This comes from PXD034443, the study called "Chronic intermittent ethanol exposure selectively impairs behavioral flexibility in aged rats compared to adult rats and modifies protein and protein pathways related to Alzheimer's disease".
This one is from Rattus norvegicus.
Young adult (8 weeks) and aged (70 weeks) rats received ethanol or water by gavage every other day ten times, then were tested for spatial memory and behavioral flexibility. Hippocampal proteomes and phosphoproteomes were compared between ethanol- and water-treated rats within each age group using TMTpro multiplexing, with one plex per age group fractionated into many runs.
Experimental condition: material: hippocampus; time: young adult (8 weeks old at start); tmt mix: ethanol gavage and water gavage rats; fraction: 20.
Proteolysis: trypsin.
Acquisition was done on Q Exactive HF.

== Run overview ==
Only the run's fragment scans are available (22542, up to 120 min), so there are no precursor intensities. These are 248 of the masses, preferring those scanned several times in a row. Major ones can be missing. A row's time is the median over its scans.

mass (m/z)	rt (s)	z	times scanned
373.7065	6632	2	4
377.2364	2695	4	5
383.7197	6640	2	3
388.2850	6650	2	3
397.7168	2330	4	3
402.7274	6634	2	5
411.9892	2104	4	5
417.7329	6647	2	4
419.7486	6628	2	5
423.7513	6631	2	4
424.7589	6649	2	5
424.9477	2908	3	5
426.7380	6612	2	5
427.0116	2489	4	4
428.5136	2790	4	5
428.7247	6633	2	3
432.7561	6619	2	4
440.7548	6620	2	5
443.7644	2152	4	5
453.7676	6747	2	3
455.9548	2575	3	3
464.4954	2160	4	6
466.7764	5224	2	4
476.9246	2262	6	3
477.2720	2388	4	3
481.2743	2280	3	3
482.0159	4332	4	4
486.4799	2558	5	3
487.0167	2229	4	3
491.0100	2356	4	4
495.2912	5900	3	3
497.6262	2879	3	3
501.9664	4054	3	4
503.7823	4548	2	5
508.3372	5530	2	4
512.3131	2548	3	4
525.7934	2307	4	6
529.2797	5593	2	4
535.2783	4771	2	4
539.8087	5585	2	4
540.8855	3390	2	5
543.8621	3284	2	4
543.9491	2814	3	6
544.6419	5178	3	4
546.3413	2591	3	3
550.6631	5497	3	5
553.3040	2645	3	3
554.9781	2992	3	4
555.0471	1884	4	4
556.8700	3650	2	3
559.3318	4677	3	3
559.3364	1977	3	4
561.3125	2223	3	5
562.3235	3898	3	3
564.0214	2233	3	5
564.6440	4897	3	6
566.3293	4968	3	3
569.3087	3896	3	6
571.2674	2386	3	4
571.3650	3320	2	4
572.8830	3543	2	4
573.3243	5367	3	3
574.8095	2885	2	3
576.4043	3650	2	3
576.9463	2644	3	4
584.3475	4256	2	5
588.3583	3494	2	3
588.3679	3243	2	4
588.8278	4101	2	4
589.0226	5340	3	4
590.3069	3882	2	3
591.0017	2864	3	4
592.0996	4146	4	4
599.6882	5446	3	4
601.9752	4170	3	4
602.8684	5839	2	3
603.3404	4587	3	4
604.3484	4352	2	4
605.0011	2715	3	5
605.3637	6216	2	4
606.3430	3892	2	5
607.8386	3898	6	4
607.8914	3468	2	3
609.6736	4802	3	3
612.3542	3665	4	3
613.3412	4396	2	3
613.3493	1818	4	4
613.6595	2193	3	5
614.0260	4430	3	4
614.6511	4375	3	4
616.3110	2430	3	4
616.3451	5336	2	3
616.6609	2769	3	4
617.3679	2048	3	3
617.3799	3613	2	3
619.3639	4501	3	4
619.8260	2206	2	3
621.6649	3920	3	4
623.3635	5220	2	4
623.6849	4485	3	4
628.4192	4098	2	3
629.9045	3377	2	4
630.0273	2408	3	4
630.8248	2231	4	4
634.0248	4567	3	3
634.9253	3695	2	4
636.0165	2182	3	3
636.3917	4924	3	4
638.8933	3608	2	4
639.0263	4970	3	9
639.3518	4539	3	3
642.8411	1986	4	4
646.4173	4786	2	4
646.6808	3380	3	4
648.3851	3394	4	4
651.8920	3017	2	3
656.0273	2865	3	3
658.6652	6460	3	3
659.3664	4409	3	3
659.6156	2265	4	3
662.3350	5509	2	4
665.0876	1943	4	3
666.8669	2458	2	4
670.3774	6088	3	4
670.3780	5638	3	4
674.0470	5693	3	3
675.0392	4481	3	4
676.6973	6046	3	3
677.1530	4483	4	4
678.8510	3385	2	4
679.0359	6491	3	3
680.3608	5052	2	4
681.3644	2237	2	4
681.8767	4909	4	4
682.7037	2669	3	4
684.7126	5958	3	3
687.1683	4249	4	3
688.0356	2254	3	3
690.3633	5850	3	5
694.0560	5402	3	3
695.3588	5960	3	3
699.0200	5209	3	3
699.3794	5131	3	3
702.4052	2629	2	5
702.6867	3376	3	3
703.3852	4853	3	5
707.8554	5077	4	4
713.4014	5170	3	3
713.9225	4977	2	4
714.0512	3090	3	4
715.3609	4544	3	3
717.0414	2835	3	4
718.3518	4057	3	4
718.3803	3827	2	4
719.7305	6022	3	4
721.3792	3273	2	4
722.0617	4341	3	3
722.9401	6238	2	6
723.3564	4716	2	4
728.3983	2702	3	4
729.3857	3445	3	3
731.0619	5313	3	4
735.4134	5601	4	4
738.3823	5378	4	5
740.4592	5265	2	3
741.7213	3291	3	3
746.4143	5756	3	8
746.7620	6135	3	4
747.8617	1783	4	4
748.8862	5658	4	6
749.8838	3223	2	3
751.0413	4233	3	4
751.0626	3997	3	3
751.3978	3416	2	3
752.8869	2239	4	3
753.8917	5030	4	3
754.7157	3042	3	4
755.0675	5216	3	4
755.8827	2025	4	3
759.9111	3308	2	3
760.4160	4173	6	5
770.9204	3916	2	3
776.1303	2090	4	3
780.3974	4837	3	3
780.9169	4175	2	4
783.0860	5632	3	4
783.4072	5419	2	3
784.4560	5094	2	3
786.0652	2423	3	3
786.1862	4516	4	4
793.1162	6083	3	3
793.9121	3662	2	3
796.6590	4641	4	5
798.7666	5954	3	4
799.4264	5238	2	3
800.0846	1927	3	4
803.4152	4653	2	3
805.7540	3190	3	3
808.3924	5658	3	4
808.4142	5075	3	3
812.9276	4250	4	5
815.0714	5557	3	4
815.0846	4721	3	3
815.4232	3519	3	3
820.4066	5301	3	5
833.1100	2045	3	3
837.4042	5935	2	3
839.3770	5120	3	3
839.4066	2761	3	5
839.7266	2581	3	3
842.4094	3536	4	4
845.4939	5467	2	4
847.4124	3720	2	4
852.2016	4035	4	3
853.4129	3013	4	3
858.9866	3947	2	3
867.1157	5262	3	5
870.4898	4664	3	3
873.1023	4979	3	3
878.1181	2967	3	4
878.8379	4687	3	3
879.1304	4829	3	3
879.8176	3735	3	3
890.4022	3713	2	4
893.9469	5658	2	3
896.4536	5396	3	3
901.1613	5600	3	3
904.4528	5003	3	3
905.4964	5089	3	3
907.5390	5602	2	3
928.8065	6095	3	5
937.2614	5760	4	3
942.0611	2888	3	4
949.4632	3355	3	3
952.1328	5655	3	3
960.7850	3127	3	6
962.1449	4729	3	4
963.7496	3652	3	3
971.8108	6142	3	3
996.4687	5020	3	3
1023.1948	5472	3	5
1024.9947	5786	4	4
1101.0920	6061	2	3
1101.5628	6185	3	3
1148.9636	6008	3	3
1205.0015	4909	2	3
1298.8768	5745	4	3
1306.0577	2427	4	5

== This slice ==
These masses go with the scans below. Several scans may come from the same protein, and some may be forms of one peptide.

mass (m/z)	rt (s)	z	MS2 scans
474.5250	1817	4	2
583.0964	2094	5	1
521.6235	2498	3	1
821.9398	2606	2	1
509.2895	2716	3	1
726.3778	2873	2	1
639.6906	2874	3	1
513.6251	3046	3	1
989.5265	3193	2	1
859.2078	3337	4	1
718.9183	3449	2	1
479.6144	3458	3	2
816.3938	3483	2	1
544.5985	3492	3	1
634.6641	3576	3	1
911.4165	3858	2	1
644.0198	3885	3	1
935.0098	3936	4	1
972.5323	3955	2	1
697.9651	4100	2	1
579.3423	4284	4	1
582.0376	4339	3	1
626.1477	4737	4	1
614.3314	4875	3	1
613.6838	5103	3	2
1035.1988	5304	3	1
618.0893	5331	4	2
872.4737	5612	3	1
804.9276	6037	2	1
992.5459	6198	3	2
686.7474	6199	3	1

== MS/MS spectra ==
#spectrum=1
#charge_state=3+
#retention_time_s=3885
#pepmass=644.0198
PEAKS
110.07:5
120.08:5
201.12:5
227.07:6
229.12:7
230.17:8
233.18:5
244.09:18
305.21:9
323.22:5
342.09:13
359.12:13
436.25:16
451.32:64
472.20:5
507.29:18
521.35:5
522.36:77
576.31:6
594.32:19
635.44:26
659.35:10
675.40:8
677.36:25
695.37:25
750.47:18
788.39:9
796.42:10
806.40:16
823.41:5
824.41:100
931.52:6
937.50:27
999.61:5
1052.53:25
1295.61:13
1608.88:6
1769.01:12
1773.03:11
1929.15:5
Peak labels: 451.32 (y1 +K[TMTpro]) | 522.36 (y2 +A) | 635.44 (y3 +L) | 750.47 (y4 +D) | 436.25 (b1 +[TMTpro]-M) | 507.29 (b2 +A) | 594.32 (b3 +S) | 695.37 (b4 +T) | 824.41 (b5 +E) | 937.50 (b6 +L) | 1052.53 (b7 +D) | 1295.61 (b9 +QD) | 576.31 (b3-H2O) | 677.36 (b4-H2O) | 806.40 (b5-H2O) | 796.42 (a5) | 201.12 (int. LD-CO) | 229.12 (int. LD) | 244.09 (int. DQ) | 359.12 (int. DQD) | 472.20 (int. LDQD) | 305.21 (cleaved tag)
Suggested sequence: [TMTpro]-MASTELDQDLAK[TMTpro] (confident)

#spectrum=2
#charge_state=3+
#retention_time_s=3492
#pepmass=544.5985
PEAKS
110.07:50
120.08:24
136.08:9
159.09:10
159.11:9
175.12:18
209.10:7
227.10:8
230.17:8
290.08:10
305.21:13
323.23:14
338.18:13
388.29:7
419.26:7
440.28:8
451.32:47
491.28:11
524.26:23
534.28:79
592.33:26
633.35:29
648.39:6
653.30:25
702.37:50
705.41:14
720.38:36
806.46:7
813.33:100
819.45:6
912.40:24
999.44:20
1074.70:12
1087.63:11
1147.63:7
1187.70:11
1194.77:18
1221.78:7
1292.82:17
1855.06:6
Peak labels: 175.12 (y1 +R) | 338.18 (y2 +Y) | 524.26 (y3 +W) | 653.30 (y4 +E) | 813.33 (y5 +C[Carbamidomethyl]) | 912.40 (y6 +V) | 999.44 (y7 +S) | 419.26 (b2 +[TMTpro]-GG) | 534.28 (b3 +D) | 633.35 (b4 +V) | 720.38 (b5 +S) | 819.45 (b6 +V) | 702.37 (b5-H2O) | 290.08 (int. C[Carbamidomethyl]E) | 136.08 (immonium Y) | 159.09 (immonium W) | 305.21 (cleaved tag)
Suggested sequence: [TMTpro]-GGDVSVC[Carbamidomethyl]EWYR (confident)

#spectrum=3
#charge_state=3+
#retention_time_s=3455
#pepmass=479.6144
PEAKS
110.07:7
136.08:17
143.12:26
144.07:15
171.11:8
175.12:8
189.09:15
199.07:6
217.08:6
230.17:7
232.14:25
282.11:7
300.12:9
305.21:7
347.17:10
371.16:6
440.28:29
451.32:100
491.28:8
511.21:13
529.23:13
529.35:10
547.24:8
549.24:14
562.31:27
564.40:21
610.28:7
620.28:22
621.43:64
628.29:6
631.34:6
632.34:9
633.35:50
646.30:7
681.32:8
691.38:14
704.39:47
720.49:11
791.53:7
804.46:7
Peak labels: 451.32 (y1 +K[TMTpro]) | 564.40 (y2 +L) | 621.43 (y3 +G) | 720.49 (y4 +V) | 791.53 (y5 +A) | 217.08 (b2 +DT) | 547.24 (b6) | 646.30 (b7 +V) | 199.07 (b2-H2O) | 300.12 (b3-H2O) | 371.16 (b4-H2O) | 529.23 (b6-H2O) | 628.29 (b7-H2O) | 189.09 (a2) | 143.12 (int. AV-CO) | 171.11 (int. AV) | 305.21 (cleaved tag)
Suggested sequence: DTTASAVAVGLK[TMTpro] (confident)

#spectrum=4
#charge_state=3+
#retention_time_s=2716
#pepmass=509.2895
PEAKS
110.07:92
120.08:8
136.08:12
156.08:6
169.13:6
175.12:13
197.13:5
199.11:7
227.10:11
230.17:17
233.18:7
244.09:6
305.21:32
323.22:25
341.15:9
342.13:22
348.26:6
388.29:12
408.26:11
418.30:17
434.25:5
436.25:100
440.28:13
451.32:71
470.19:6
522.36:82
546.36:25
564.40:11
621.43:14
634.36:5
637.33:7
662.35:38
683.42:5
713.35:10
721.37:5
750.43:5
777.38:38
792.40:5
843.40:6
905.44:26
Peak labels: 451.32 (y1 +K[TMTpro]) | 522.36 (y2 +A) | 621.43 (y3 +V) | 436.25 (b1 +[TMTpro]-M) | 662.35 (b3 +PE) | 777.38 (b4 +D) | 905.44 (b5 +Q) | 408.26 (a1) | 634.36 (a3) | 199.11 (int. PE-CO) | 227.10 (int. PE) | 244.09 (int. DQ) | 342.13 (int. PED) | 470.19 (int. PEDQ) | 305.21 (cleaved tag)
Suggested sequence: [TMTpro]-MPEDQVAK[TMTpro] (confident)

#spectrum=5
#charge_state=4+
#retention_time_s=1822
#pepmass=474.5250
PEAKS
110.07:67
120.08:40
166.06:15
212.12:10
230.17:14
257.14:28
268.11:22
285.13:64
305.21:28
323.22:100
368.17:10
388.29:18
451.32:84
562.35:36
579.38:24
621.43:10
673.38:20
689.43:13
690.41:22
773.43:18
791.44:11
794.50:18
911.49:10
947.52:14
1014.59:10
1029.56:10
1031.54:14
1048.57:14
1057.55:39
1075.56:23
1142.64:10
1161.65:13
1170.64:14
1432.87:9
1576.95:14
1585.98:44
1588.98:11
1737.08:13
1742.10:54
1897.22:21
Peak labels: 451.32 (y1 +K[TMTpro]) | 579.38 (y2 +Q) | 1075.56 (b6) | 562.35 (y2-NH3) | 689.43 (y3-H2O) | 690.41 (y3-NH3) | 1142.64 (y7-NH3) | 1057.55 (b6-H2O) | 1170.64 (b7-H2O) | 110.07 (immonium H) | 120.08 (immonium F) | 305.21 (cleaved tag)
Suggested sequence: [TMTpro]-FHFTHTIQQK[TMTpro] (fairly confident)

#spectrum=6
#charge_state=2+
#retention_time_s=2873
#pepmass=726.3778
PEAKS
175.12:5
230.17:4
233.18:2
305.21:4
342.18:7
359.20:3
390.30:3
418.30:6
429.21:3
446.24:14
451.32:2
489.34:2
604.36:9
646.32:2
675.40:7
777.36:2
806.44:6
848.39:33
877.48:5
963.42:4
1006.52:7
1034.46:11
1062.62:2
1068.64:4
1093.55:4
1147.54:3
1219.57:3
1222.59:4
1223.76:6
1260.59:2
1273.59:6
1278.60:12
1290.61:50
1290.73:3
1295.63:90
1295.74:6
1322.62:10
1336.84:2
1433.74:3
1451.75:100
Peak labels: 175.12 (y1 +R) | 359.20 (y3 +PS) | 446.24 (y4 +S) | 646.32 (y6 +AE) | 777.36 (y7 +M) | 848.39 (y8 +A) | 963.42 (y9 +D) | 1034.46 (y10 +A) | 418.30 (b1 +[TMTpro]-L) | 489.34 (b2 +A) | 604.36 (b3 +D) | 675.40 (b4 +A) | 806.44 (b5 +M) | 877.48 (b6 +A) | 1006.52 (b7 +E) | 1093.55 (b8 +S) | 342.18 (y3-NH3) | 429.21 (y4-NH3) | 390.30 (a1) | 1451.75 (parent) | 305.21 (cleaved tag)
Suggested sequence: [TMTpro]-LADAMAESPSR (confident)

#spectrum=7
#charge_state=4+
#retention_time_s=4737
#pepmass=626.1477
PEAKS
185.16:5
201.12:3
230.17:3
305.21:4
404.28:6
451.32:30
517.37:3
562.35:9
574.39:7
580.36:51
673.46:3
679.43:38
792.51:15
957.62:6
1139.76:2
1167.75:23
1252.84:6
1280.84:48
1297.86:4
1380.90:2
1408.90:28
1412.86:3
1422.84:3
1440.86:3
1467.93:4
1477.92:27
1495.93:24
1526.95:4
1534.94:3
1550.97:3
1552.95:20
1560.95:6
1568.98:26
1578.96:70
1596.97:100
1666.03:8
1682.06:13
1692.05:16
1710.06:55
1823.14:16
Peak labels: 451.32 (y1 +K[TMTpro]) | 580.36 (y2 +E) | 679.43 (y3 +V) | 792.51 (y4 +I) | 404.28 (b1 +[TMTpro]-V) | 517.37 (b2 +L) | 574.39 (b3 +G) | 673.46 (b4 +V) | 957.62 (b6 +QR) | 1167.75 (b8 +PL) | 1280.84 (b9 +L) | 1408.90 (b10 +Q) | 1495.93 (b11 +S) | 1596.97 (b12 +T) | 1710.06 (b13 +I) | 1823.14 (b14 +I) | 562.35 (y2-H2O) | 1526.95 (y11-H2O) | 1477.92 (b11-H2O) | 1578.96 (b12-H2O) | 1692.05 (b13-H2O) | 1139.76 (a8) | 1252.84 (a9) | 1380.90 (a10) | 1467.93 (a11) | 1568.98 (a12) | 1682.06 (a13) | 305.21 (cleaved tag)
Suggested sequence: [TMTpro]-VLGVQRPLLQSTIIVEK[TMTpro] (confident)

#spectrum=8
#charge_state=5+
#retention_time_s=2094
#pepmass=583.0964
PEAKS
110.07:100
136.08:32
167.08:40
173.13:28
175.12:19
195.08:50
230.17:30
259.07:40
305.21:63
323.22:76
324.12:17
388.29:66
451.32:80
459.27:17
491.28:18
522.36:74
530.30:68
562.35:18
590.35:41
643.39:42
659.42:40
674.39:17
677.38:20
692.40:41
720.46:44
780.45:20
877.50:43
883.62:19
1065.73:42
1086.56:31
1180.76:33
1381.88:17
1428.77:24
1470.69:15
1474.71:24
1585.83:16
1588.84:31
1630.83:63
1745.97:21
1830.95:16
Peak labels: 175.12 (y1 +R) | 459.27 (y4 +NIG) | 530.30 (y5 +A) | 643.39 (y6 +I) | 780.45 (y7 +H) | 877.50 (y8 +P) | 1585.83 (b8) | 677.38 (int. EK[TMTpro]D) | 110.07 (immonium H) | 305.21 (cleaved tag)
Suggested sequence: [TMTpro]-QM[Oxidation]EK[TMTpro]DETVSDC[Carbamidomethyl]SPHIANIGR (fairly confident)

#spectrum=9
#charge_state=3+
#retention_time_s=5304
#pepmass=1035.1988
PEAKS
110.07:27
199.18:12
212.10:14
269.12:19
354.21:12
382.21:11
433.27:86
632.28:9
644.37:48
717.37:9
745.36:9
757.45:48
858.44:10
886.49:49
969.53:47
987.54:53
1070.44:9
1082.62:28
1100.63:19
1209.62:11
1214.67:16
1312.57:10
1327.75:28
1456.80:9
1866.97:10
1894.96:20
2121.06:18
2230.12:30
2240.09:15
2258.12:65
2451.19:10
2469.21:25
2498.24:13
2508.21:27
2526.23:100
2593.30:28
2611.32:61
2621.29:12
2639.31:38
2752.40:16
Peak labels: 1209.62 (y11) | 433.27 (b1 +[TMTpro]-Q) | 644.37 (b3 +PN) | 757.45 (b4 +L) | 886.49 (b5 +E) | 987.54 (b6 +T) | 1100.63 (b7 +I) | 1214.67 (b8 +N) | 1327.75 (b9 +L) | 1456.80 (b10 +E) | 1894.96 (b13 +WDH) | 2121.06 (b15 +PE) | 2258.12 (b16 +H) | 2469.21 (b18 +PN) | 2526.23 (b19 +G) | 2639.31 (b20 +I) | 2752.40 (b21 +L) | 969.53 (b6-H2O) | 1082.62 (b7-H2O) | 2240.09 (b16-H2O) | 2451.19 (b18-H2O) | 2508.21 (b19-H2O) | 2621.29 (b20-H2O) | 1866.97 (a13) | 2230.12 (a16) | 2498.24 (a19) | 2611.32 (a20) | 212.10 (int. PN) | 269.12 (int. PNG) | 382.21 (int. PNGI) | 632.28 (int. PEHPNG) | 110.07 (immonium H)
Suggested sequence: [TMTpro]-QPNLETINLEWDHPEHPNGILIGY (confident)

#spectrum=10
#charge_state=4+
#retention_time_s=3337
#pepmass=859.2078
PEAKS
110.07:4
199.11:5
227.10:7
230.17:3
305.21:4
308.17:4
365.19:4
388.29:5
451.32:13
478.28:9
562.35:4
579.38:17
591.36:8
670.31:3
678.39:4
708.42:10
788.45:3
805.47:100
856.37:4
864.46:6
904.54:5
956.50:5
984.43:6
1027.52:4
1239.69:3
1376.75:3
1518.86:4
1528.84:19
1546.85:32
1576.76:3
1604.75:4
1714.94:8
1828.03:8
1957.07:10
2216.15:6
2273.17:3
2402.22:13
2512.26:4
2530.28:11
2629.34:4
Peak labels: 451.32 (y1 +K[TMTpro]) | 579.38 (y2 +Q) | 708.42 (y3 +E) | 805.47 (y4 +P) | 904.54 (y5 +V) | 308.17 (b3 +LGH) | 365.19 (b4 +G) | 478.28 (b5 +L) | 591.36 (b6 +L) | 678.39 (b7 +S) | 864.46 (b9 +GE) | 1027.52 (b10 +Y) | 1546.85 (b12 +SK[TMTpro]) | 1714.94 (b14 +PA) | 1828.03 (b15 +L) | 1957.07 (b16 +E) | 2216.15 (b19 +SGD) | 2273.17 (b20 +G) | 2402.22 (b21 +E) | 2530.28 (b22 +Q) | 2629.34 (b23 +V) | 562.35 (y2-NH3) | 788.45 (y4-NH3) | 1528.84 (b12-H2O) | 2512.26 (b22-H2O) | 1518.86 (a12) | 199.11 (int. PE-CO) | 227.10 (int. PE) | 110.07 (immonium H) | 305.21 (cleaved tag)
Suggested sequence: LGHGLLSGEYSK[TMTpro]PALESGDGEQVPEQK[TMTpro] (confident)

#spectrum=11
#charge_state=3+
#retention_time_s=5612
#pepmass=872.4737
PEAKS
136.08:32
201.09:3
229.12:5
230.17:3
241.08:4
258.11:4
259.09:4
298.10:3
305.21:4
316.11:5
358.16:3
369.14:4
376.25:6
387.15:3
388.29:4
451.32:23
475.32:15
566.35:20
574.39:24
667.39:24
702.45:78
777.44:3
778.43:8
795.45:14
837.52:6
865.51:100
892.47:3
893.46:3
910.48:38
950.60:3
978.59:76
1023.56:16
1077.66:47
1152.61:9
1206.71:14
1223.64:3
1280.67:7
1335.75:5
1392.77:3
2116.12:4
Peak labels: 451.32 (y1 +K[TMTpro]) | 566.35 (y2 +D) | 667.39 (y3 +T) | 795.45 (y4 +Q) | 910.48 (y5 +D) | 1023.56 (y6 +I) | 1152.61 (y7 +E) | 1223.64 (y8 +A) | 1280.67 (y9 +G) | 376.25 (b1 +[TMTpro]-A) | 475.32 (b2 +V) | 574.39 (b3 +V) | 702.45 (b4 +Q) | 865.51 (b5 +Y) | 978.59 (b6 +L) | 1077.66 (b7 +V) | 1206.71 (b8 +E) | 1335.75 (b9 +E) | 1392.77 (b10 +G) | 777.44 (y4-H2O) | 778.43 (y4-NH3) | 892.47 (y5-H2O) | 893.46 (y5-NH3) | 837.52 (a5) | 950.60 (a6) | 201.09 (int. AE) | 229.12 (int. VE) | 241.08 (int. EE-H2O) | 258.11 (int. EGA) | 259.09 (int. EE) | 298.10 (int. EEG-H2O) | 316.11 (int. EEG) | 358.16 (int. VEE) | 387.15 (int. EEGA) | 136.08 (immonium Y) | 305.21 (cleaved tag)
Suggested sequence: [TMTpro]-AVVQYLVEEGAEIDQTDK[TMTpro] (confident)

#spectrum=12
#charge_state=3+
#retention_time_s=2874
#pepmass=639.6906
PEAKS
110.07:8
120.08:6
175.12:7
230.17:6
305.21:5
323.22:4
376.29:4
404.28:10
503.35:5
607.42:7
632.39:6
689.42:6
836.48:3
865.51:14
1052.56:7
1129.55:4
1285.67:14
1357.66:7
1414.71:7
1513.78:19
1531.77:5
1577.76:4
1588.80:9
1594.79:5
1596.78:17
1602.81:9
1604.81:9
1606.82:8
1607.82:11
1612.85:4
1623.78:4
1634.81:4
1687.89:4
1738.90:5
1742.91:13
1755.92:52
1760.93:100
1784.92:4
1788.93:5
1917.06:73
Peak labels: 175.12 (y1 +R) | 607.42 (y2 +K[TMTpro]) | 865.51 (y4 +EE) | 1285.67 (y8) | 1414.71 (y9 +E) | 1513.78 (y10 +V) | 404.28 (b1 +[TMTpro]-V) | 503.35 (b2 +V) | 632.39 (b3 +E) | 689.42 (b4 +G) | 836.48 (b5 +F) | 1052.56 (b7 +TD) | 376.29 (a1) | 1917.06 (parent) | 120.08 (immonium F) | 305.21 (cleaved tag)
Suggested sequence: [TMTpro]-VVEGFTDEEK[TMTpro]R (confident)

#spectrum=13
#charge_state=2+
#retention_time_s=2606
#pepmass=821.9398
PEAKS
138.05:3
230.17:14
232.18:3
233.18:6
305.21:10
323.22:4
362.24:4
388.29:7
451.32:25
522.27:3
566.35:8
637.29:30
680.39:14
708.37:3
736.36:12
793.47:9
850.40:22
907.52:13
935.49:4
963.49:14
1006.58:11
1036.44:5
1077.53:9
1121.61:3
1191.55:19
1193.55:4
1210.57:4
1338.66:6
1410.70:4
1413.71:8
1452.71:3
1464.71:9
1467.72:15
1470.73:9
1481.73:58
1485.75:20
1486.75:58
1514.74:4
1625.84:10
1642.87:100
Peak labels: 451.32 (y1 +K[TMTpro]) | 566.35 (y2 +D) | 680.39 (y3 +N) | 793.47 (y4 +L) | 907.52 (y5 +N) | 1006.58 (y6 +V) | 1121.61 (y7 +D) | 362.24 (b1 +[TMTpro]-G) | 522.27 (b2 +C[Carbamidomethyl]) | 637.29 (b3 +D) | 736.36 (b4 +V) | 850.40 (b5 +N) | 963.49 (b6 +L) | 1077.53 (b7 +N) | 708.37 (a4) | 935.49 (a6) | 1642.87 (parent) | 305.21 (cleaved tag)
Suggested sequence: [TMTpro]-GC[Carbamidomethyl]DVNLNDK[TMTpro] (confident)

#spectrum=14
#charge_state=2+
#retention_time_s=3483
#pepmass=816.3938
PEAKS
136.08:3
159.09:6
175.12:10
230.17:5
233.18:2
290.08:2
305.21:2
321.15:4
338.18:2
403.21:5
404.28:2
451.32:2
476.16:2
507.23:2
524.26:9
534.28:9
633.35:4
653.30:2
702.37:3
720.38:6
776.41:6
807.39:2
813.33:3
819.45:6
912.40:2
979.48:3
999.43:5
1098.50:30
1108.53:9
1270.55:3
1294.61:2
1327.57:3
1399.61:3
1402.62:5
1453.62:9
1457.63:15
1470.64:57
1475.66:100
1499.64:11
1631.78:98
The same neutral mass as scan 2, at another charge and at about the same time. Recurring here: scan 2's b6, y1, y2, y3, y4, y5, y6 and y7.
Peak labels: 175.12 (y1 +R) | 338.18 (y2 +Y) | 524.26 (y3 +W) | 653.30 (y4 +E) | 813.33 (y5 +C[Carbamidomethyl]) | 912.40 (y6 +V) | 999.43 (y7 +S) | 1098.50 (y8 +V) | 1270.55 (y10 +GD) | 534.28 (b3 +[TMTpro]-GGD) | 633.35 (b4 +V) | 720.38 (b5 +S) | 819.45 (b6 +V) | 979.48 (b7 +C[Carbamidomethyl]) | 1108.53 (b8 +E) | 1294.61 (b9 +W) | 321.15 (y2-NH3) | 507.23 (y3-NH3) | 702.37 (b5-H2O) | 807.39 (parent-H2O 2+) | 1631.78 (parent) | 476.16 (int. C[Carbamidomethyl]EW) | 136.08 (immonium Y) | 159.09 (immonium W) | 305.21 (cleaved tag)
Suggested sequence: [TMTpro]-GGDVSVC[Carbamidomethyl]EWYR (confident)

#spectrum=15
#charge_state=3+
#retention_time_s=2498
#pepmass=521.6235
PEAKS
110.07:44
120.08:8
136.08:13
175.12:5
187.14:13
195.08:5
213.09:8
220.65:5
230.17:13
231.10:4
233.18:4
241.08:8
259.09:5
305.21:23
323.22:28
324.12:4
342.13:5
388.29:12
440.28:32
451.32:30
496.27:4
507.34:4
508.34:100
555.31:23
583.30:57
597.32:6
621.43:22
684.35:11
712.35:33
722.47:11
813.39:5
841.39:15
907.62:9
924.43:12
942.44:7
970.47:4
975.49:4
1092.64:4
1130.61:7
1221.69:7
Peak labels: 451.32 (y1 +K[TMTpro]) | 508.34 (y2 +G) | 621.43 (y3 +I) | 722.47 (y4 +T) | 583.30 (b2 +[TMTpro]-DY) | 712.35 (b3 +E) | 841.39 (b4 +E) | 942.44 (b5 +T) | 924.43 (b5-H2O) | 555.31 (a2) | 684.35 (a3) | 813.39 (a4) | 213.09 (int. ET-H2O) | 231.10 (int. ET) | 241.08 (int. EE-H2O) | 259.09 (int. EE) | 136.08 (immonium Y) | 305.21 (cleaved tag)
Suggested sequence: [TMTpro]-DYEETIGK[TMTpro] (confident)

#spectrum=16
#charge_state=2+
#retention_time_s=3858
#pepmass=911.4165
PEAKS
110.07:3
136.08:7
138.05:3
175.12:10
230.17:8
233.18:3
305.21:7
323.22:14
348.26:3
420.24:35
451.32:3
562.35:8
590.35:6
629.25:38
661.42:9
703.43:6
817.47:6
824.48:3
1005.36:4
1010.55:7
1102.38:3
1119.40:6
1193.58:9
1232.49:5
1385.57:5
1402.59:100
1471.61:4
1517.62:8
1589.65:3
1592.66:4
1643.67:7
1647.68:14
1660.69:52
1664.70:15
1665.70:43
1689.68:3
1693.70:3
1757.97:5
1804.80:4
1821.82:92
Peak labels: 175.12 (y1 +R) | 629.25 (y4 +C[Carbamidomethyl]YM) | 1005.36 (y7 +C[Carbamidomethyl]TD) | 1119.40 (y8 +N) | 1232.49 (y9 +L) | 1402.59 (y11 +GL) | 420.24 (b1 +[TMTpro]-N[Deamidated]) | 590.35 (b3 +GL) | 703.43 (b4 +L) | 817.47 (b5 +N) | 1193.58 (b8 +C[Carbamidomethyl]TD) | 1102.38 (y8-NH3) | 1385.57 (y11-NH3) | 562.35 (a3) | 1821.82 (parent) | 136.08 (immonium Y) | 305.21 (cleaved tag)
Suggested sequence: [TMTpro]-N[Deamidated]GLLNC[Carbamidomethyl]TDC[Carbamidomethyl]YMR (confident)

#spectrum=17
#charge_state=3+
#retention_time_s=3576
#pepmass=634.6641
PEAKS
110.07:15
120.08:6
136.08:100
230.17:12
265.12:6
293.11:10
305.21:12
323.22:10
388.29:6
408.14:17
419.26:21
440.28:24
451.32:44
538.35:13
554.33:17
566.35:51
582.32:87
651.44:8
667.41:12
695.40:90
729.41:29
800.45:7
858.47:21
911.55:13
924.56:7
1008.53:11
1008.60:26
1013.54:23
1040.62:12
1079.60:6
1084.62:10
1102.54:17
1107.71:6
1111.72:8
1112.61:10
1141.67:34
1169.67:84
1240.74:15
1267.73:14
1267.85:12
Peak labels: 451.32 (y1 +K[TMTpro]) | 566.35 (y2 +D) | 729.41 (y3 +Y) | 800.45 (y4 +A) | 419.26 (b1 +[TMTpro]-N) | 582.32 (b2 +Y) | 695.40 (b3 +I) | 858.47 (b4 +Y) | 1102.54 (b6 +ED) | 554.33 (a2) | 667.41 (a3) | 265.12 (int. YE-CO) | 293.11 (int. YE) | 408.14 (int. YED) | 136.08 (immonium Y) | 305.21 (cleaved tag)
Suggested sequence: [TMTpro]-NYIYEDAYDK[TMTpro] (confident)

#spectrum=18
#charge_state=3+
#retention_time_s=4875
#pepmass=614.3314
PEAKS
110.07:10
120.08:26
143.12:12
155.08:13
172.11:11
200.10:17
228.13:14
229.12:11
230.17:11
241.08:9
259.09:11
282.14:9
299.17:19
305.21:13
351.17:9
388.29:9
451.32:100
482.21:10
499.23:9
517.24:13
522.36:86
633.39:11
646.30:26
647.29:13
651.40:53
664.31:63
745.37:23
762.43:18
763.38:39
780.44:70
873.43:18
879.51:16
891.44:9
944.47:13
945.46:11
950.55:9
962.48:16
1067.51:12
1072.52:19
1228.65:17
Peak labels: 451.32 (y1 +K[TMTpro]) | 522.36 (y2 +A) | 651.40 (y3 +E) | 780.44 (y4 +E) | 879.51 (y5 +V) | 950.55 (y6 +A) | 200.10 (b2 +QA) | 299.17 (b3 +V) | 517.24 (b5 +SM) | 664.31 (b6 +F) | 763.38 (b7 +V) | 891.44 (b8 +Q) | 962.48 (b9 +A) | 633.39 (y3-H2O) | 762.43 (y4-H2O) | 282.14 (b3-NH3) | 499.23 (b5-H2O) | 646.30 (b6-H2O) | 647.29 (b6-NH3) | 745.37 (b7-H2O) | 873.43 (b8-H2O) | 944.47 (b9-H2O) | 945.46 (b9-NH3) | 172.11 (a2) | 228.13 (int. VQ) | 229.12 (int. VE) | 241.08 (int. EE-H2O) | 259.09 (int. EE) | 120.08 (immonium F) | 305.21 (cleaved tag)
Suggested sequence: QAVSMFVQAVEEAK[TMTpro] (confident)

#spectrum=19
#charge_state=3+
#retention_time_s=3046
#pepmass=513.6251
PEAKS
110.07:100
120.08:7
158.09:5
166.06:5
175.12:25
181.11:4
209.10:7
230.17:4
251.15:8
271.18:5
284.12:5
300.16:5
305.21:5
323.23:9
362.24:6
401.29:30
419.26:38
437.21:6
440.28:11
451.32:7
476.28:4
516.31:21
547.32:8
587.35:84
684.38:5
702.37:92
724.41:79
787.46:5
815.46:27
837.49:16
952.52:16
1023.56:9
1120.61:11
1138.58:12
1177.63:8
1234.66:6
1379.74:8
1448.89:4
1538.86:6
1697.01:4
Peak labels: 175.12 (y1 +R) | 401.29 (y3 +LL) | 724.41 (y6 +HAD) | 837.49 (y7 +L) | 1120.61 (y10 +PAD) | 1177.63 (y11 +G) | 362.24 (b1 +[TMTpro]-G) | 419.26 (b2 +G) | 516.31 (b3 +P) | 587.35 (b4 +A) | 702.37 (b5 +D) | 815.46 (b6 +L) | 952.52 (b7 +H) | 1023.56 (b8 +A) | 1138.58 (b9 +D) | 158.09 (y1-NH3) | 271.18 (y2-NH3) | 787.46 (a6) | 1538.86 (parent) | 181.11 (int. HA-CO) | 209.10 (int. HA) | 251.15 (int. LH) | 284.12 (int. PAD) | 300.16 (int. ADL) | 437.21 (int. ADLH) | 110.07 (immonium H) | 305.21 (cleaved tag)
Suggested sequence: [TMTpro]-GGPADLHADLLR (confident)

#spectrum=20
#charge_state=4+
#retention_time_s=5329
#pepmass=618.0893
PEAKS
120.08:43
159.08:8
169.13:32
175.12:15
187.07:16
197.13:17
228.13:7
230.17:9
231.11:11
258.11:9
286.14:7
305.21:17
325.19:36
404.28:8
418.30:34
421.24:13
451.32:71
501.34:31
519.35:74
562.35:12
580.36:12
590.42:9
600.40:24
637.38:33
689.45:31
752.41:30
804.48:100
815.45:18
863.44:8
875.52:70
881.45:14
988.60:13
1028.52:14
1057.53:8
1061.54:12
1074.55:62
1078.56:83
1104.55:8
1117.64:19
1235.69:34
Peak labels: 451.32 (y1 +K[TMTpro]) | 580.36 (y2 +E) | 637.38 (y3 +G) | 752.41 (y4 +D) | 881.45 (y5 +E) | 1028.52 (y6 +F) | 418.30 (b1 +[TMTpro]-L) | 519.35 (b2 +T) | 689.45 (b4 +VA) | 804.48 (b5 +D) | 875.52 (b6 +A) | 988.60 (b7 +L) | 1117.64 (b8 +E) | 562.35 (y2-H2O) | 863.44 (y5-H2O) | 501.34 (b2-H2O) | 600.40 (b3-H2O) | 590.42 (a3) | 159.08 (int. AD-CO) | 169.13 (int. PV-CO) | 187.07 (int. AD) | 197.13 (int. PV) | 228.13 (int. VQ) | 258.11 (int. ADA) | 286.14 (int. VAD) | 325.19 (int. PVQ) | 120.08 (immonium F) | 305.21 (cleaved tag)
Suggested sequence: [TMTpro]-LTVADALEPVQFEDGEK[TMTpro] (confident)

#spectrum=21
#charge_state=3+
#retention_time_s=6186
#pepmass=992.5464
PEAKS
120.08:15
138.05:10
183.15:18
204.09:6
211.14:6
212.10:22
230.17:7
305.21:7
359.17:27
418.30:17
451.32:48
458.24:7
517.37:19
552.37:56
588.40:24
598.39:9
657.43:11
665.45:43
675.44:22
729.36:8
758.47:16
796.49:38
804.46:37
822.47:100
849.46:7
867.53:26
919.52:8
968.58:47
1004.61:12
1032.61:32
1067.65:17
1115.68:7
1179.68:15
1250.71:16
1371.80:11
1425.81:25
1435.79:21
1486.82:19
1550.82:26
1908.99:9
Peak labels: 451.32 (y1 +K[TMTpro]) | 552.37 (y2 +T) | 665.45 (y3 +L) | 796.49 (y4 +M) | 867.53 (y5 +A) | 968.58 (y6 +T) | 1067.65 (y7 +V) | 1425.81 (y10 +PNF) | 418.30 (b1 +[TMTpro]-L) | 517.37 (b2 +V) | 588.40 (b3 +A) | 675.44 (b4 +S) | 822.47 (b5 +M[Oxidation]) | 919.52 (b6 +P) | 1032.61 (b7 +L) | 1179.68 (b8 +F) | 1250.71 (b9 +A) | 1435.79 (b11 +NA) | 1550.82 (b12 +D) | 1908.99 (b15 +PNF) | 657.43 (b4-H2O) | 758.47 (b5-CH4SO) | 804.46 (b5-H2O) | 1115.68 (b8-CH4SO) | 1371.80 (b11-CH4SO) | 1486.82 (b12-CH4SO) | 1004.61 (a7) | 183.15 (int. PL-CO) | 211.14 (int. PL) | 212.10 (int. PN) | 359.17 (int. PNF) | 458.24 (int. PNFV) | 120.08 (immonium F) | 305.21 (cleaved tag)
Suggested sequence: [TMTpro]-LVASM[Oxidation]PLFANADPNFVTAMLTK[TMTpro] (confident)

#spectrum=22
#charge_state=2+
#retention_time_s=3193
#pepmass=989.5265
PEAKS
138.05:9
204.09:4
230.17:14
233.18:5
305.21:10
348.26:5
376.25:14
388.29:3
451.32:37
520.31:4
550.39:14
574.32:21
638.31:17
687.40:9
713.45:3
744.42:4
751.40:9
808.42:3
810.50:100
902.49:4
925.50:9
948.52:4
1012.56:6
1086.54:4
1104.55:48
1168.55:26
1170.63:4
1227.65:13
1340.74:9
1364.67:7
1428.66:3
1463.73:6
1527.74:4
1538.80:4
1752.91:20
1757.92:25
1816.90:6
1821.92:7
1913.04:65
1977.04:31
Peak labels: 451.32 (y1 +K[TMTpro]) | 550.39 (y2 +V) | 713.45 (y3 +Y) | 810.50 (y4 +P) | 1012.56 (y6 +SD) | 1170.63 (y8 +GT) | 1227.65 (y9 +G) | 1340.74 (y10 +I) | 376.25 (b1 +[TMTpro]-A) | 638.31 (b3 +M[Oxidation]D) | 751.40 (b4 +I) | 808.42 (b5 +G) | 1168.55 (b9) | 1428.66 (b11 +PY) | 1527.74 (b12 +V) | 1538.80 (y12-CH4SO) | 574.32 (b3-CH4SO) | 687.40 (b4-CH4SO) | 744.42 (b5-CH4SO) | 902.49 (b7-CH4SO) | 1104.55 (b9-CH4SO) | 1364.67 (b11-CH4SO) | 1463.73 (b12-CH4SO) | 348.26 (a1) | 305.21 (cleaved tag)
Suggested sequence: [TMTpro]-AM[Oxidation]DIGGTSDPYVK[TMTpro] (confident)

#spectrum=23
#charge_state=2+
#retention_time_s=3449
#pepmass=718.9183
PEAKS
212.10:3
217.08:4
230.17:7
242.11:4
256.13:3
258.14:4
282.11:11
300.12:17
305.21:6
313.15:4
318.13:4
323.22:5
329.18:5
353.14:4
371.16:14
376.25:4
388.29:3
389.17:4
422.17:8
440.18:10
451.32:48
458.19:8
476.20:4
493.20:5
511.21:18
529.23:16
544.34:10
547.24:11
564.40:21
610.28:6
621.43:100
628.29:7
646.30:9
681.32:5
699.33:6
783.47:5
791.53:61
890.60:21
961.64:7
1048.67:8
The same neutral mass as scan 3, in a different charge state and at about the same time. The peaks in common include scan 3's b2, b6, b7, y1, y2, y3 and y5.
Peak labels: 451.32 (y1 +K[TMTpro]) | 564.40 (y2 +L) | 621.43 (y3 +G) | 791.53 (y5 +AV) | 890.60 (y6 +V) | 961.64 (y7 +A) | 1048.67 (y8 +S) | 217.08 (b2 +DT) | 318.13 (b3 +T) | 389.17 (b4 +A) | 476.20 (b5 +S) | 547.24 (b6 +A) | 646.30 (b7 +V) | 300.12 (b3-H2O) | 371.16 (b4-H2O) | 458.19 (b5-H2O) | 529.23 (b6-H2O) | 628.29 (b7-H2O) | 699.33 (b8-H2O) | 258.14 (int. SAV) | 329.18 (int. ASAV) | 305.21 (cleaved tag)
Suggested sequence: DTTASAVAVGLK[TMTpro] (confident)

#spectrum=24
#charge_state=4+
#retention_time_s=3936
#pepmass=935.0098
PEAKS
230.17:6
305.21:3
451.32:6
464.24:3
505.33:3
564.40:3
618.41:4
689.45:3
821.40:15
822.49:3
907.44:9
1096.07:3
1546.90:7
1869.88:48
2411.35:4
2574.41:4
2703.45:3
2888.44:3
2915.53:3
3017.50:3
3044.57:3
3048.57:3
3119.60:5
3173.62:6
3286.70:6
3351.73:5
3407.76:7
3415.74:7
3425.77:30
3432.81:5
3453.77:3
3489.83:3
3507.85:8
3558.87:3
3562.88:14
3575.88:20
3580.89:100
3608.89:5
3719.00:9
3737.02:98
Peak labels: 451.32 (y1 +K[TMTpro]) | 564.40 (y2 +I) | 822.49 (y4 +EE) | 1546.90 (y7 +K[TMTpro]YE) | 2411.35 (y12) | 2574.41 (y13 +Y) | 2703.45 (y14 +E) | 3048.57 (y17 +SEE) | 3119.60 (y18 +A) | 505.33 (b2 +[TMTpro]-SL) | 618.41 (b3 +I) | 689.45 (b4 +A) | 1096.07 (b14 2+) | 2915.53 (b17 +K[TMTpro]YE) | 3044.57 (b18 +E) | 3173.62 (b19 +E) | 3286.70 (b20 +I) | 3737.02 (parent) | 305.21 (cleaved tag)
Suggested sequence: [TMTpro]-SLIASEEEYSTK[TMTpro]EDK[TMTpro]YEEEIK[TMTpro] (fairly confident)

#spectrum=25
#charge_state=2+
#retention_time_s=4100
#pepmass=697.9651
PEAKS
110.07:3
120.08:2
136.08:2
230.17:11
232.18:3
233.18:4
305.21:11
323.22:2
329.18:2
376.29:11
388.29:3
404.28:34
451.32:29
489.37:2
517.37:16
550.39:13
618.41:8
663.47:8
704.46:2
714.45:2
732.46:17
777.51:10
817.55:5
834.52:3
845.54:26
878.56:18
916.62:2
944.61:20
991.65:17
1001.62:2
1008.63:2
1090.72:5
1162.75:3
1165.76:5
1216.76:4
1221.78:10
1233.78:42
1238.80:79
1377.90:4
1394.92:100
Peak labels: 451.32 (y1 +K[TMTpro]) | 550.39 (y2 +V) | 663.47 (y3 +L) | 777.51 (y4 +N) | 878.56 (y5 +T) | 991.65 (y6 +I) | 404.28 (b1 +[TMTpro]-V) | 517.37 (b2 +I) | 618.41 (b3 +T) | 732.46 (b4 +N) | 845.54 (b5 +L) | 944.61 (b6 +V) | 714.45 (b4-H2O) | 376.29 (a1) | 489.37 (a2) | 704.46 (a4) | 817.55 (a5) | 916.62 (a6) | 1394.92 (parent) | 329.18 (int. ITN) | 305.21 (cleaved tag)
Suggested sequence: [TMTpro]-VITNLVK[TMTpro] (confident)

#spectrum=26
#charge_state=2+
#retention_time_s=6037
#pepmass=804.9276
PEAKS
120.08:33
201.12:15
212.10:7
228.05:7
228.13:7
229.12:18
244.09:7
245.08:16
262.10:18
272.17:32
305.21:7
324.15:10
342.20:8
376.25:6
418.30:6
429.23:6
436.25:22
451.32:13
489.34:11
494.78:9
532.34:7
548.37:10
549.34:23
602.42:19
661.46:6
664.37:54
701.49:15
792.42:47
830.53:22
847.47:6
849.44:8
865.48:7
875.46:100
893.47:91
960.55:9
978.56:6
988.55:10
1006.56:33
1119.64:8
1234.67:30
Peak labels: 262.10 (y2 +NE) | 436.25 (b1 +[TMTpro]-M) | 549.34 (b2 +L) | 664.37 (b3 +D) | 792.42 (b4 +Q) | 893.47 (b5 +T) | 1006.56 (b6 +L) | 1119.64 (b7 +L) | 1234.67 (b8 +D) | 244.09 (y2-H2O) | 245.08 (y2-NH3) | 875.46 (b5-H2O) | 988.55 (b6-H2O) | 865.48 (a5) | 978.56 (a6) | 201.12 (int. LD-CO) | 228.13 (int. LN) | 229.12 (int. LD) | 342.20 (int. LLD) | 305.21 (cleaved tag)
Suggested sequence: [TMTpro]-MLDQTLLDLNE (confident)

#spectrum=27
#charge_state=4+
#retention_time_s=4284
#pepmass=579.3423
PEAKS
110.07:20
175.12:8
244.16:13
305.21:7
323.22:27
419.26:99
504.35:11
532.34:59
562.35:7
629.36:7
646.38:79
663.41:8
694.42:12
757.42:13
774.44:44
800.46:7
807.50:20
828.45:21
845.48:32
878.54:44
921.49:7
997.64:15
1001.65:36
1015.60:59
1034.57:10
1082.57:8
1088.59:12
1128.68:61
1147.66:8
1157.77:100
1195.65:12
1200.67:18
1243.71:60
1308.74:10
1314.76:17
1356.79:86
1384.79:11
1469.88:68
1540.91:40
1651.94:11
Peak labels: 175.12 (y1 +R) | 845.48 (y6) | 1015.60 (y8 +GL) | 1128.68 (y9 +I) | 1356.79 (b10) | 1469.88 (b11 +L) | 828.45 (y6-NH3) | 305.21 (cleaved tag)
Suggested sequence: [TMTpro]-RAEFPALPIGLWRSLQR (doubtful)

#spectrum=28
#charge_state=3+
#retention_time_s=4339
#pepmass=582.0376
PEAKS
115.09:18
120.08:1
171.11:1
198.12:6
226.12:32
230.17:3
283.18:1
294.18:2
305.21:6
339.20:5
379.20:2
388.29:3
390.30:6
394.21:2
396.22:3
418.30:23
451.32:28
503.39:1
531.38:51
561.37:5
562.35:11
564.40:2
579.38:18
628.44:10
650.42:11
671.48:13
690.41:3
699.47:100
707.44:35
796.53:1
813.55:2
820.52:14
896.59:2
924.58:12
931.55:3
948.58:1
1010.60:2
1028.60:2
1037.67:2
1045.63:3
Peak labels: 451.32 (y1 +K[TMTpro]) | 579.38 (y2 +Q) | 650.42 (y3 +A) | 707.44 (y4 +G) | 820.52 (y5 +L) | 948.58 (y6 +Q) | 1045.63 (y7 +P) | 418.30 (b1 +[TMTpro]-I) | 531.38 (b2 +L) | 628.44 (b3 +P) | 699.47 (b4 +A) | 796.53 (b5 +P) | 924.58 (b6 +Q) | 1037.67 (b7 +L) | 561.37 (y2-H2O) | 562.35 (y2-NH3) | 690.41 (y4-NH3) | 931.55 (y6-NH3) | 1028.60 (y7-NH3) | 390.30 (a1) | 503.39 (a2) | 671.48 (a4) | 896.59 (a6) | 171.11 (int. LG) | 198.12 (int. PQ-CO) | 226.12 (int. PQ) | 339.20 (int. PQL) | 394.21 (int. PAPQ) | 396.22 (int. PQLG) | 305.21 (cleaved tag)
Suggested sequence: [TMTpro]-ILPAPQLGAQK[TMTpro] (confident)

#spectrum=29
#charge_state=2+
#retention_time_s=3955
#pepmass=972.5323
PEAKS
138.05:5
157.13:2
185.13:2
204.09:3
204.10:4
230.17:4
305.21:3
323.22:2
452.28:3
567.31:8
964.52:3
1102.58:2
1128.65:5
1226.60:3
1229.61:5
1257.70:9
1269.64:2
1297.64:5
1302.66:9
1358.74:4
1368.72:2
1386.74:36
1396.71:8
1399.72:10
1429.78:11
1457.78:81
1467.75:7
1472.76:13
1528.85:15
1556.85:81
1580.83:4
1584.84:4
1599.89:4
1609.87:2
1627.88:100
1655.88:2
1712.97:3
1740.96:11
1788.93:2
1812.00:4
Peak labels: 204.10 (y2 +AN) | 452.28 (b1 +[TMTpro]-F) | 567.31 (b2 +D) | 1128.65 (b4 +K[TMTpro]E) | 1257.70 (b5 +E) | 1386.74 (b6 +E) | 1457.78 (b7 +A) | 1556.85 (b8 +V) | 1627.88 (b9 +A) | 1740.96 (b10 +I) | 1812.00 (b11 +A) | 1609.87 (b9-H2O) | 1358.74 (a6) | 1429.78 (a7) | 1528.85 (a8) | 1599.89 (a9) | 1712.97 (a10) | 157.13 (int. AI-CO) | 185.13 (int. AI) | 305.21 (cleaved tag)
Suggested sequence: [TMTpro]-FDK[TMTpro]EEEAVAIAN (confident)

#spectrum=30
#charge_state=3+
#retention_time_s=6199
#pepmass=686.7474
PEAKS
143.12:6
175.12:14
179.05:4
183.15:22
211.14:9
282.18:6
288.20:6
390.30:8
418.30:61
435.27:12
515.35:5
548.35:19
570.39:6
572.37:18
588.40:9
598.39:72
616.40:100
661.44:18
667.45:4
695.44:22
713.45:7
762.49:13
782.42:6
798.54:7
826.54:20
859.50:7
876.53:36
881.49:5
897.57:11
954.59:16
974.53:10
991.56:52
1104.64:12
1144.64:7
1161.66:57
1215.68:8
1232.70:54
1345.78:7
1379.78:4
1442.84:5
Peak labels: 175.12 (y1 +R) | 288.20 (y2 +L) | 435.27 (y3 +F) | 548.35 (y4 +L) | 661.44 (y5 +I) | 762.49 (y6 +T) | 876.53 (y7 +N) | 991.56 (y8 +D) | 1104.64 (y9 +L) | 1161.66 (y10 +G) | 1232.70 (y11 +A) | 1345.78 (y12 +I) | 1442.84 (y13 +P) | 418.30 (b1 +[TMTpro]-L) | 515.35 (b2 +P) | 616.40 (b3 +T) | 713.45 (b4 +P) | 826.54 (b5 +I) | 897.57 (b6 +A) | 954.59 (b7 +G) | 859.50 (y7-NH3) | 974.53 (y8-NH3) | 1144.64 (y10-NH3) | 1215.68 (y11-NH3) | 598.39 (b3-H2O) | 695.44 (b4-H2O) | 1379.78 (b11-H2O) | 390.30 (a1) | 588.40 (a3) | 798.54 (a5) | 183.15 (int. PI-CO) | 211.14 (int. PI) | 282.18 (int. PIA)
Suggested sequence: [TMTpro]-LPTPIAGLDNTILFLR (confident)

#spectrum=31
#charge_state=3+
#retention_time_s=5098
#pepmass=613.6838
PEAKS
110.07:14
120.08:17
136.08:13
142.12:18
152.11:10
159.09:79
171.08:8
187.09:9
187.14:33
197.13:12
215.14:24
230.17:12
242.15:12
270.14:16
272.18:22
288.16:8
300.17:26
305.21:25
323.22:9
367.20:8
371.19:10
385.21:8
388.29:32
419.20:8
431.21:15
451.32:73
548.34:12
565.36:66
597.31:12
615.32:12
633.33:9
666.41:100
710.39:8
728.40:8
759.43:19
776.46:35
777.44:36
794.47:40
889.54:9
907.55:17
Peak labels: 451.32 (y1 +K[TMTpro]) | 565.36 (y2 +N) | 666.41 (y3 +T) | 794.47 (y4 +Q) | 907.55 (y5 +L) | 215.14 (b2 +LT) | 633.33 (b6) | 548.34 (y2-NH3) | 776.46 (y4-H2O) | 777.44 (y4-NH3) | 889.54 (y5-H2O) | 197.13 (b2-H2O) | 385.21 (b4-H2O) | 615.32 (b6-H2O) | 728.40 (b7-H2O) | 187.14 (a2) | 242.15 (int. LQ) | 270.14 (int. STV-H2O) | 272.18 (int. LW-CO) | 288.16 (int. STV) | 300.17 (int. LW) | 419.20 (int. STVM) | 431.21 (int. MLW) | 159.09 (immonium W) | 305.21 (cleaved tag)
Suggested sequence: LTSTVMLWLQTNK[TMTpro] (confident)

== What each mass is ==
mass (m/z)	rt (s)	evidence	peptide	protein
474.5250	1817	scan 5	[TMTpro]-FHFTHTIQQK[TMTpro]	Nfasc
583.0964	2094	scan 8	[TMTpro]-QM[Oxidation]EK[TMTpro]DETVSDC[Carbamidomethyl]SPHIANIGR	Capzb
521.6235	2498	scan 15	[TMTpro]-DYEETIGK[TMTpro]	Aldh7a1
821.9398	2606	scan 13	[TMTpro]-GC[Carbamidomethyl]DVNLNDK[TMTpro]	a variant or close relative of Tanc1
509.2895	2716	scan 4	[TMTpro]-MPEDQVAK[TMTpro]	Nfasc
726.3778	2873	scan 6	[TMTpro]-LADAMAESPSR	Bcas3
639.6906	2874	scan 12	[TMTpro]-VVEGFTDEEK[TMTpro]R	Ube3c
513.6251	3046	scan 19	[TMTpro]-GGPADLHADLLR	Aldh5a1
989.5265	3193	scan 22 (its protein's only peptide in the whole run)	[TMTpro]-AM[Oxidation]DIGGTSDPYVK[TMTpro]	Syt7 (rests on one peptide)
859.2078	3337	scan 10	LGHGLLSGEYSK[TMTpro]PALESGDGEQVPEQK[TMTpro]	Usp5
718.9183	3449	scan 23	DTTASAVAVGLK[TMTpro]	Hadha
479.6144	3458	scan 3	DTTASAVAVGLK[TMTpro]	Hadha
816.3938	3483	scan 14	[TMTpro]-GGDVSVC[Carbamidomethyl]EWYR	RCG63044 (A6HV08)
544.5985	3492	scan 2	[TMTpro]-GGDVSVC[Carbamidomethyl]EWYR	RCG63044 (A6HV08)
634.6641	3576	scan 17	[TMTpro]-NYIYEDAYDK[TMTpro]	Ube3c
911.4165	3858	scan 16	[TMTpro]-N[Deamidated]GLLNC[Carbamidomethyl]TDC[Carbamidomethyl]YMR	Limch1
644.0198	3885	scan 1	[TMTpro]-MASTELDQDLAK[TMTpro]	Nfasc
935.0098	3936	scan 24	[TMTpro]-SLIASEEEYSTK[TMTpro]EDK[TMTpro]YEEEIK[TMTpro]	a variant or close relative of Tpm3
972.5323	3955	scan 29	[TMTpro]-FDK[TMTpro]EEEAVAIAN	Aldh5a1
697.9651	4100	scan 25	[TMTpro]-VITNLVK[TMTpro]	Ube3c
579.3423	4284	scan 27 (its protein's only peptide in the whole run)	[TMTpro]-RAEFPALPIGLWRSLQR (only a guess)	Frem2, if the peptide is right (rests on one peptide)
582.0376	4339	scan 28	[TMTpro]-ILPAPQLGAQK[TMTpro]	Bcas3
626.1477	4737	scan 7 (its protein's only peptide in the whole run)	[TMTpro]-VLGVQRPLLQSTIIVEK[TMTpro]	Exoc4 (rests on one peptide)
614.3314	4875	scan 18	QAVSMFVQAVEEAK[TMTpro]	Aldh7a1
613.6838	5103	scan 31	LTSTVMLWLQTNK[TMTpro]	Capzb
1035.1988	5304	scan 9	[TMTpro]-QPNLETINLEWDHPEHPNGILIGY	Nfasc
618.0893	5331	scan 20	[TMTpro]-LTVADALEPVQFEDGEK[TMTpro]	Prkar1b
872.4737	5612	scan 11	[TMTpro]-AVVQYLVEEGAEIDQTDK[TMTpro]	Tanc1
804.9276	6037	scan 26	[TMTpro]-MLDQTLLDLNE	Tpm3
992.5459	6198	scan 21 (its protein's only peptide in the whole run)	[TMTpro]-LVASM[Oxidation]PLFANADPNFVTAMLTK[TMTpro]	Hcn2 (rests on one peptide)
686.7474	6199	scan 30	[TMTpro]-LPTPIAGLDNTILFLR	Limch1

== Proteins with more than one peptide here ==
- Scans 1, 4, 5 and 9: 4 peptides of Neurofascin (Nfasc, P97685). These scans cover residues 217-226, 527-534, 593-604 and 835-858 of its 1240 residues.
- Scans 6 and 28: 2 peptides of BCAS3 microtubule associated cell migration factor (Bcas3, A0A8I6GK77). These scans cover residues 128-138 and 847-857 of its 1009 residues.
- Scans 8 and 31: 2 peptides of F-actin-capping protein subunit beta (Capzb, Q5XI32). These scans cover residues 169-181 and 196-215 of its 272 residues.
- Scans 11 and 13: 2 peptides of Protein TANC1 (Tanc1, Q6F6B3) or of its close relatives.
- Scans 12, 17 and 25: 3 peptides of Ubiquitin-protein ligase E3C (Ube3c, D3ZHB7). These scans cover residues 604-610, 730-739 and 999-1009 of its 1083 residues.
- Scans 15 and 18: 2 peptides of Alpha-aminoadipic semialdehyde dehydrogenase (Aldh7a1, Q64057). These scans cover residues 87-94 and 376-389 of its 539 residues.
- Scans 16 and 30: 2 peptides of LIM and calponin homology domains 1 (Limch1, A0A8I5XVC5). These scans cover residues 72-87 and 1540-1551 of its 1561 residues.
- Scans 19 and 29: 2 peptides of Succinate-semialdehyde dehydrogenase, mitochondrial (Aldh5a1, P51650). These scans cover residues 37-48 and 437-448 of its 523 residues.
- Scans 24 and 26: 2 peptides of Tropomyosin alpha-3 chain (Tpm3, Q63610) or of its close relatives.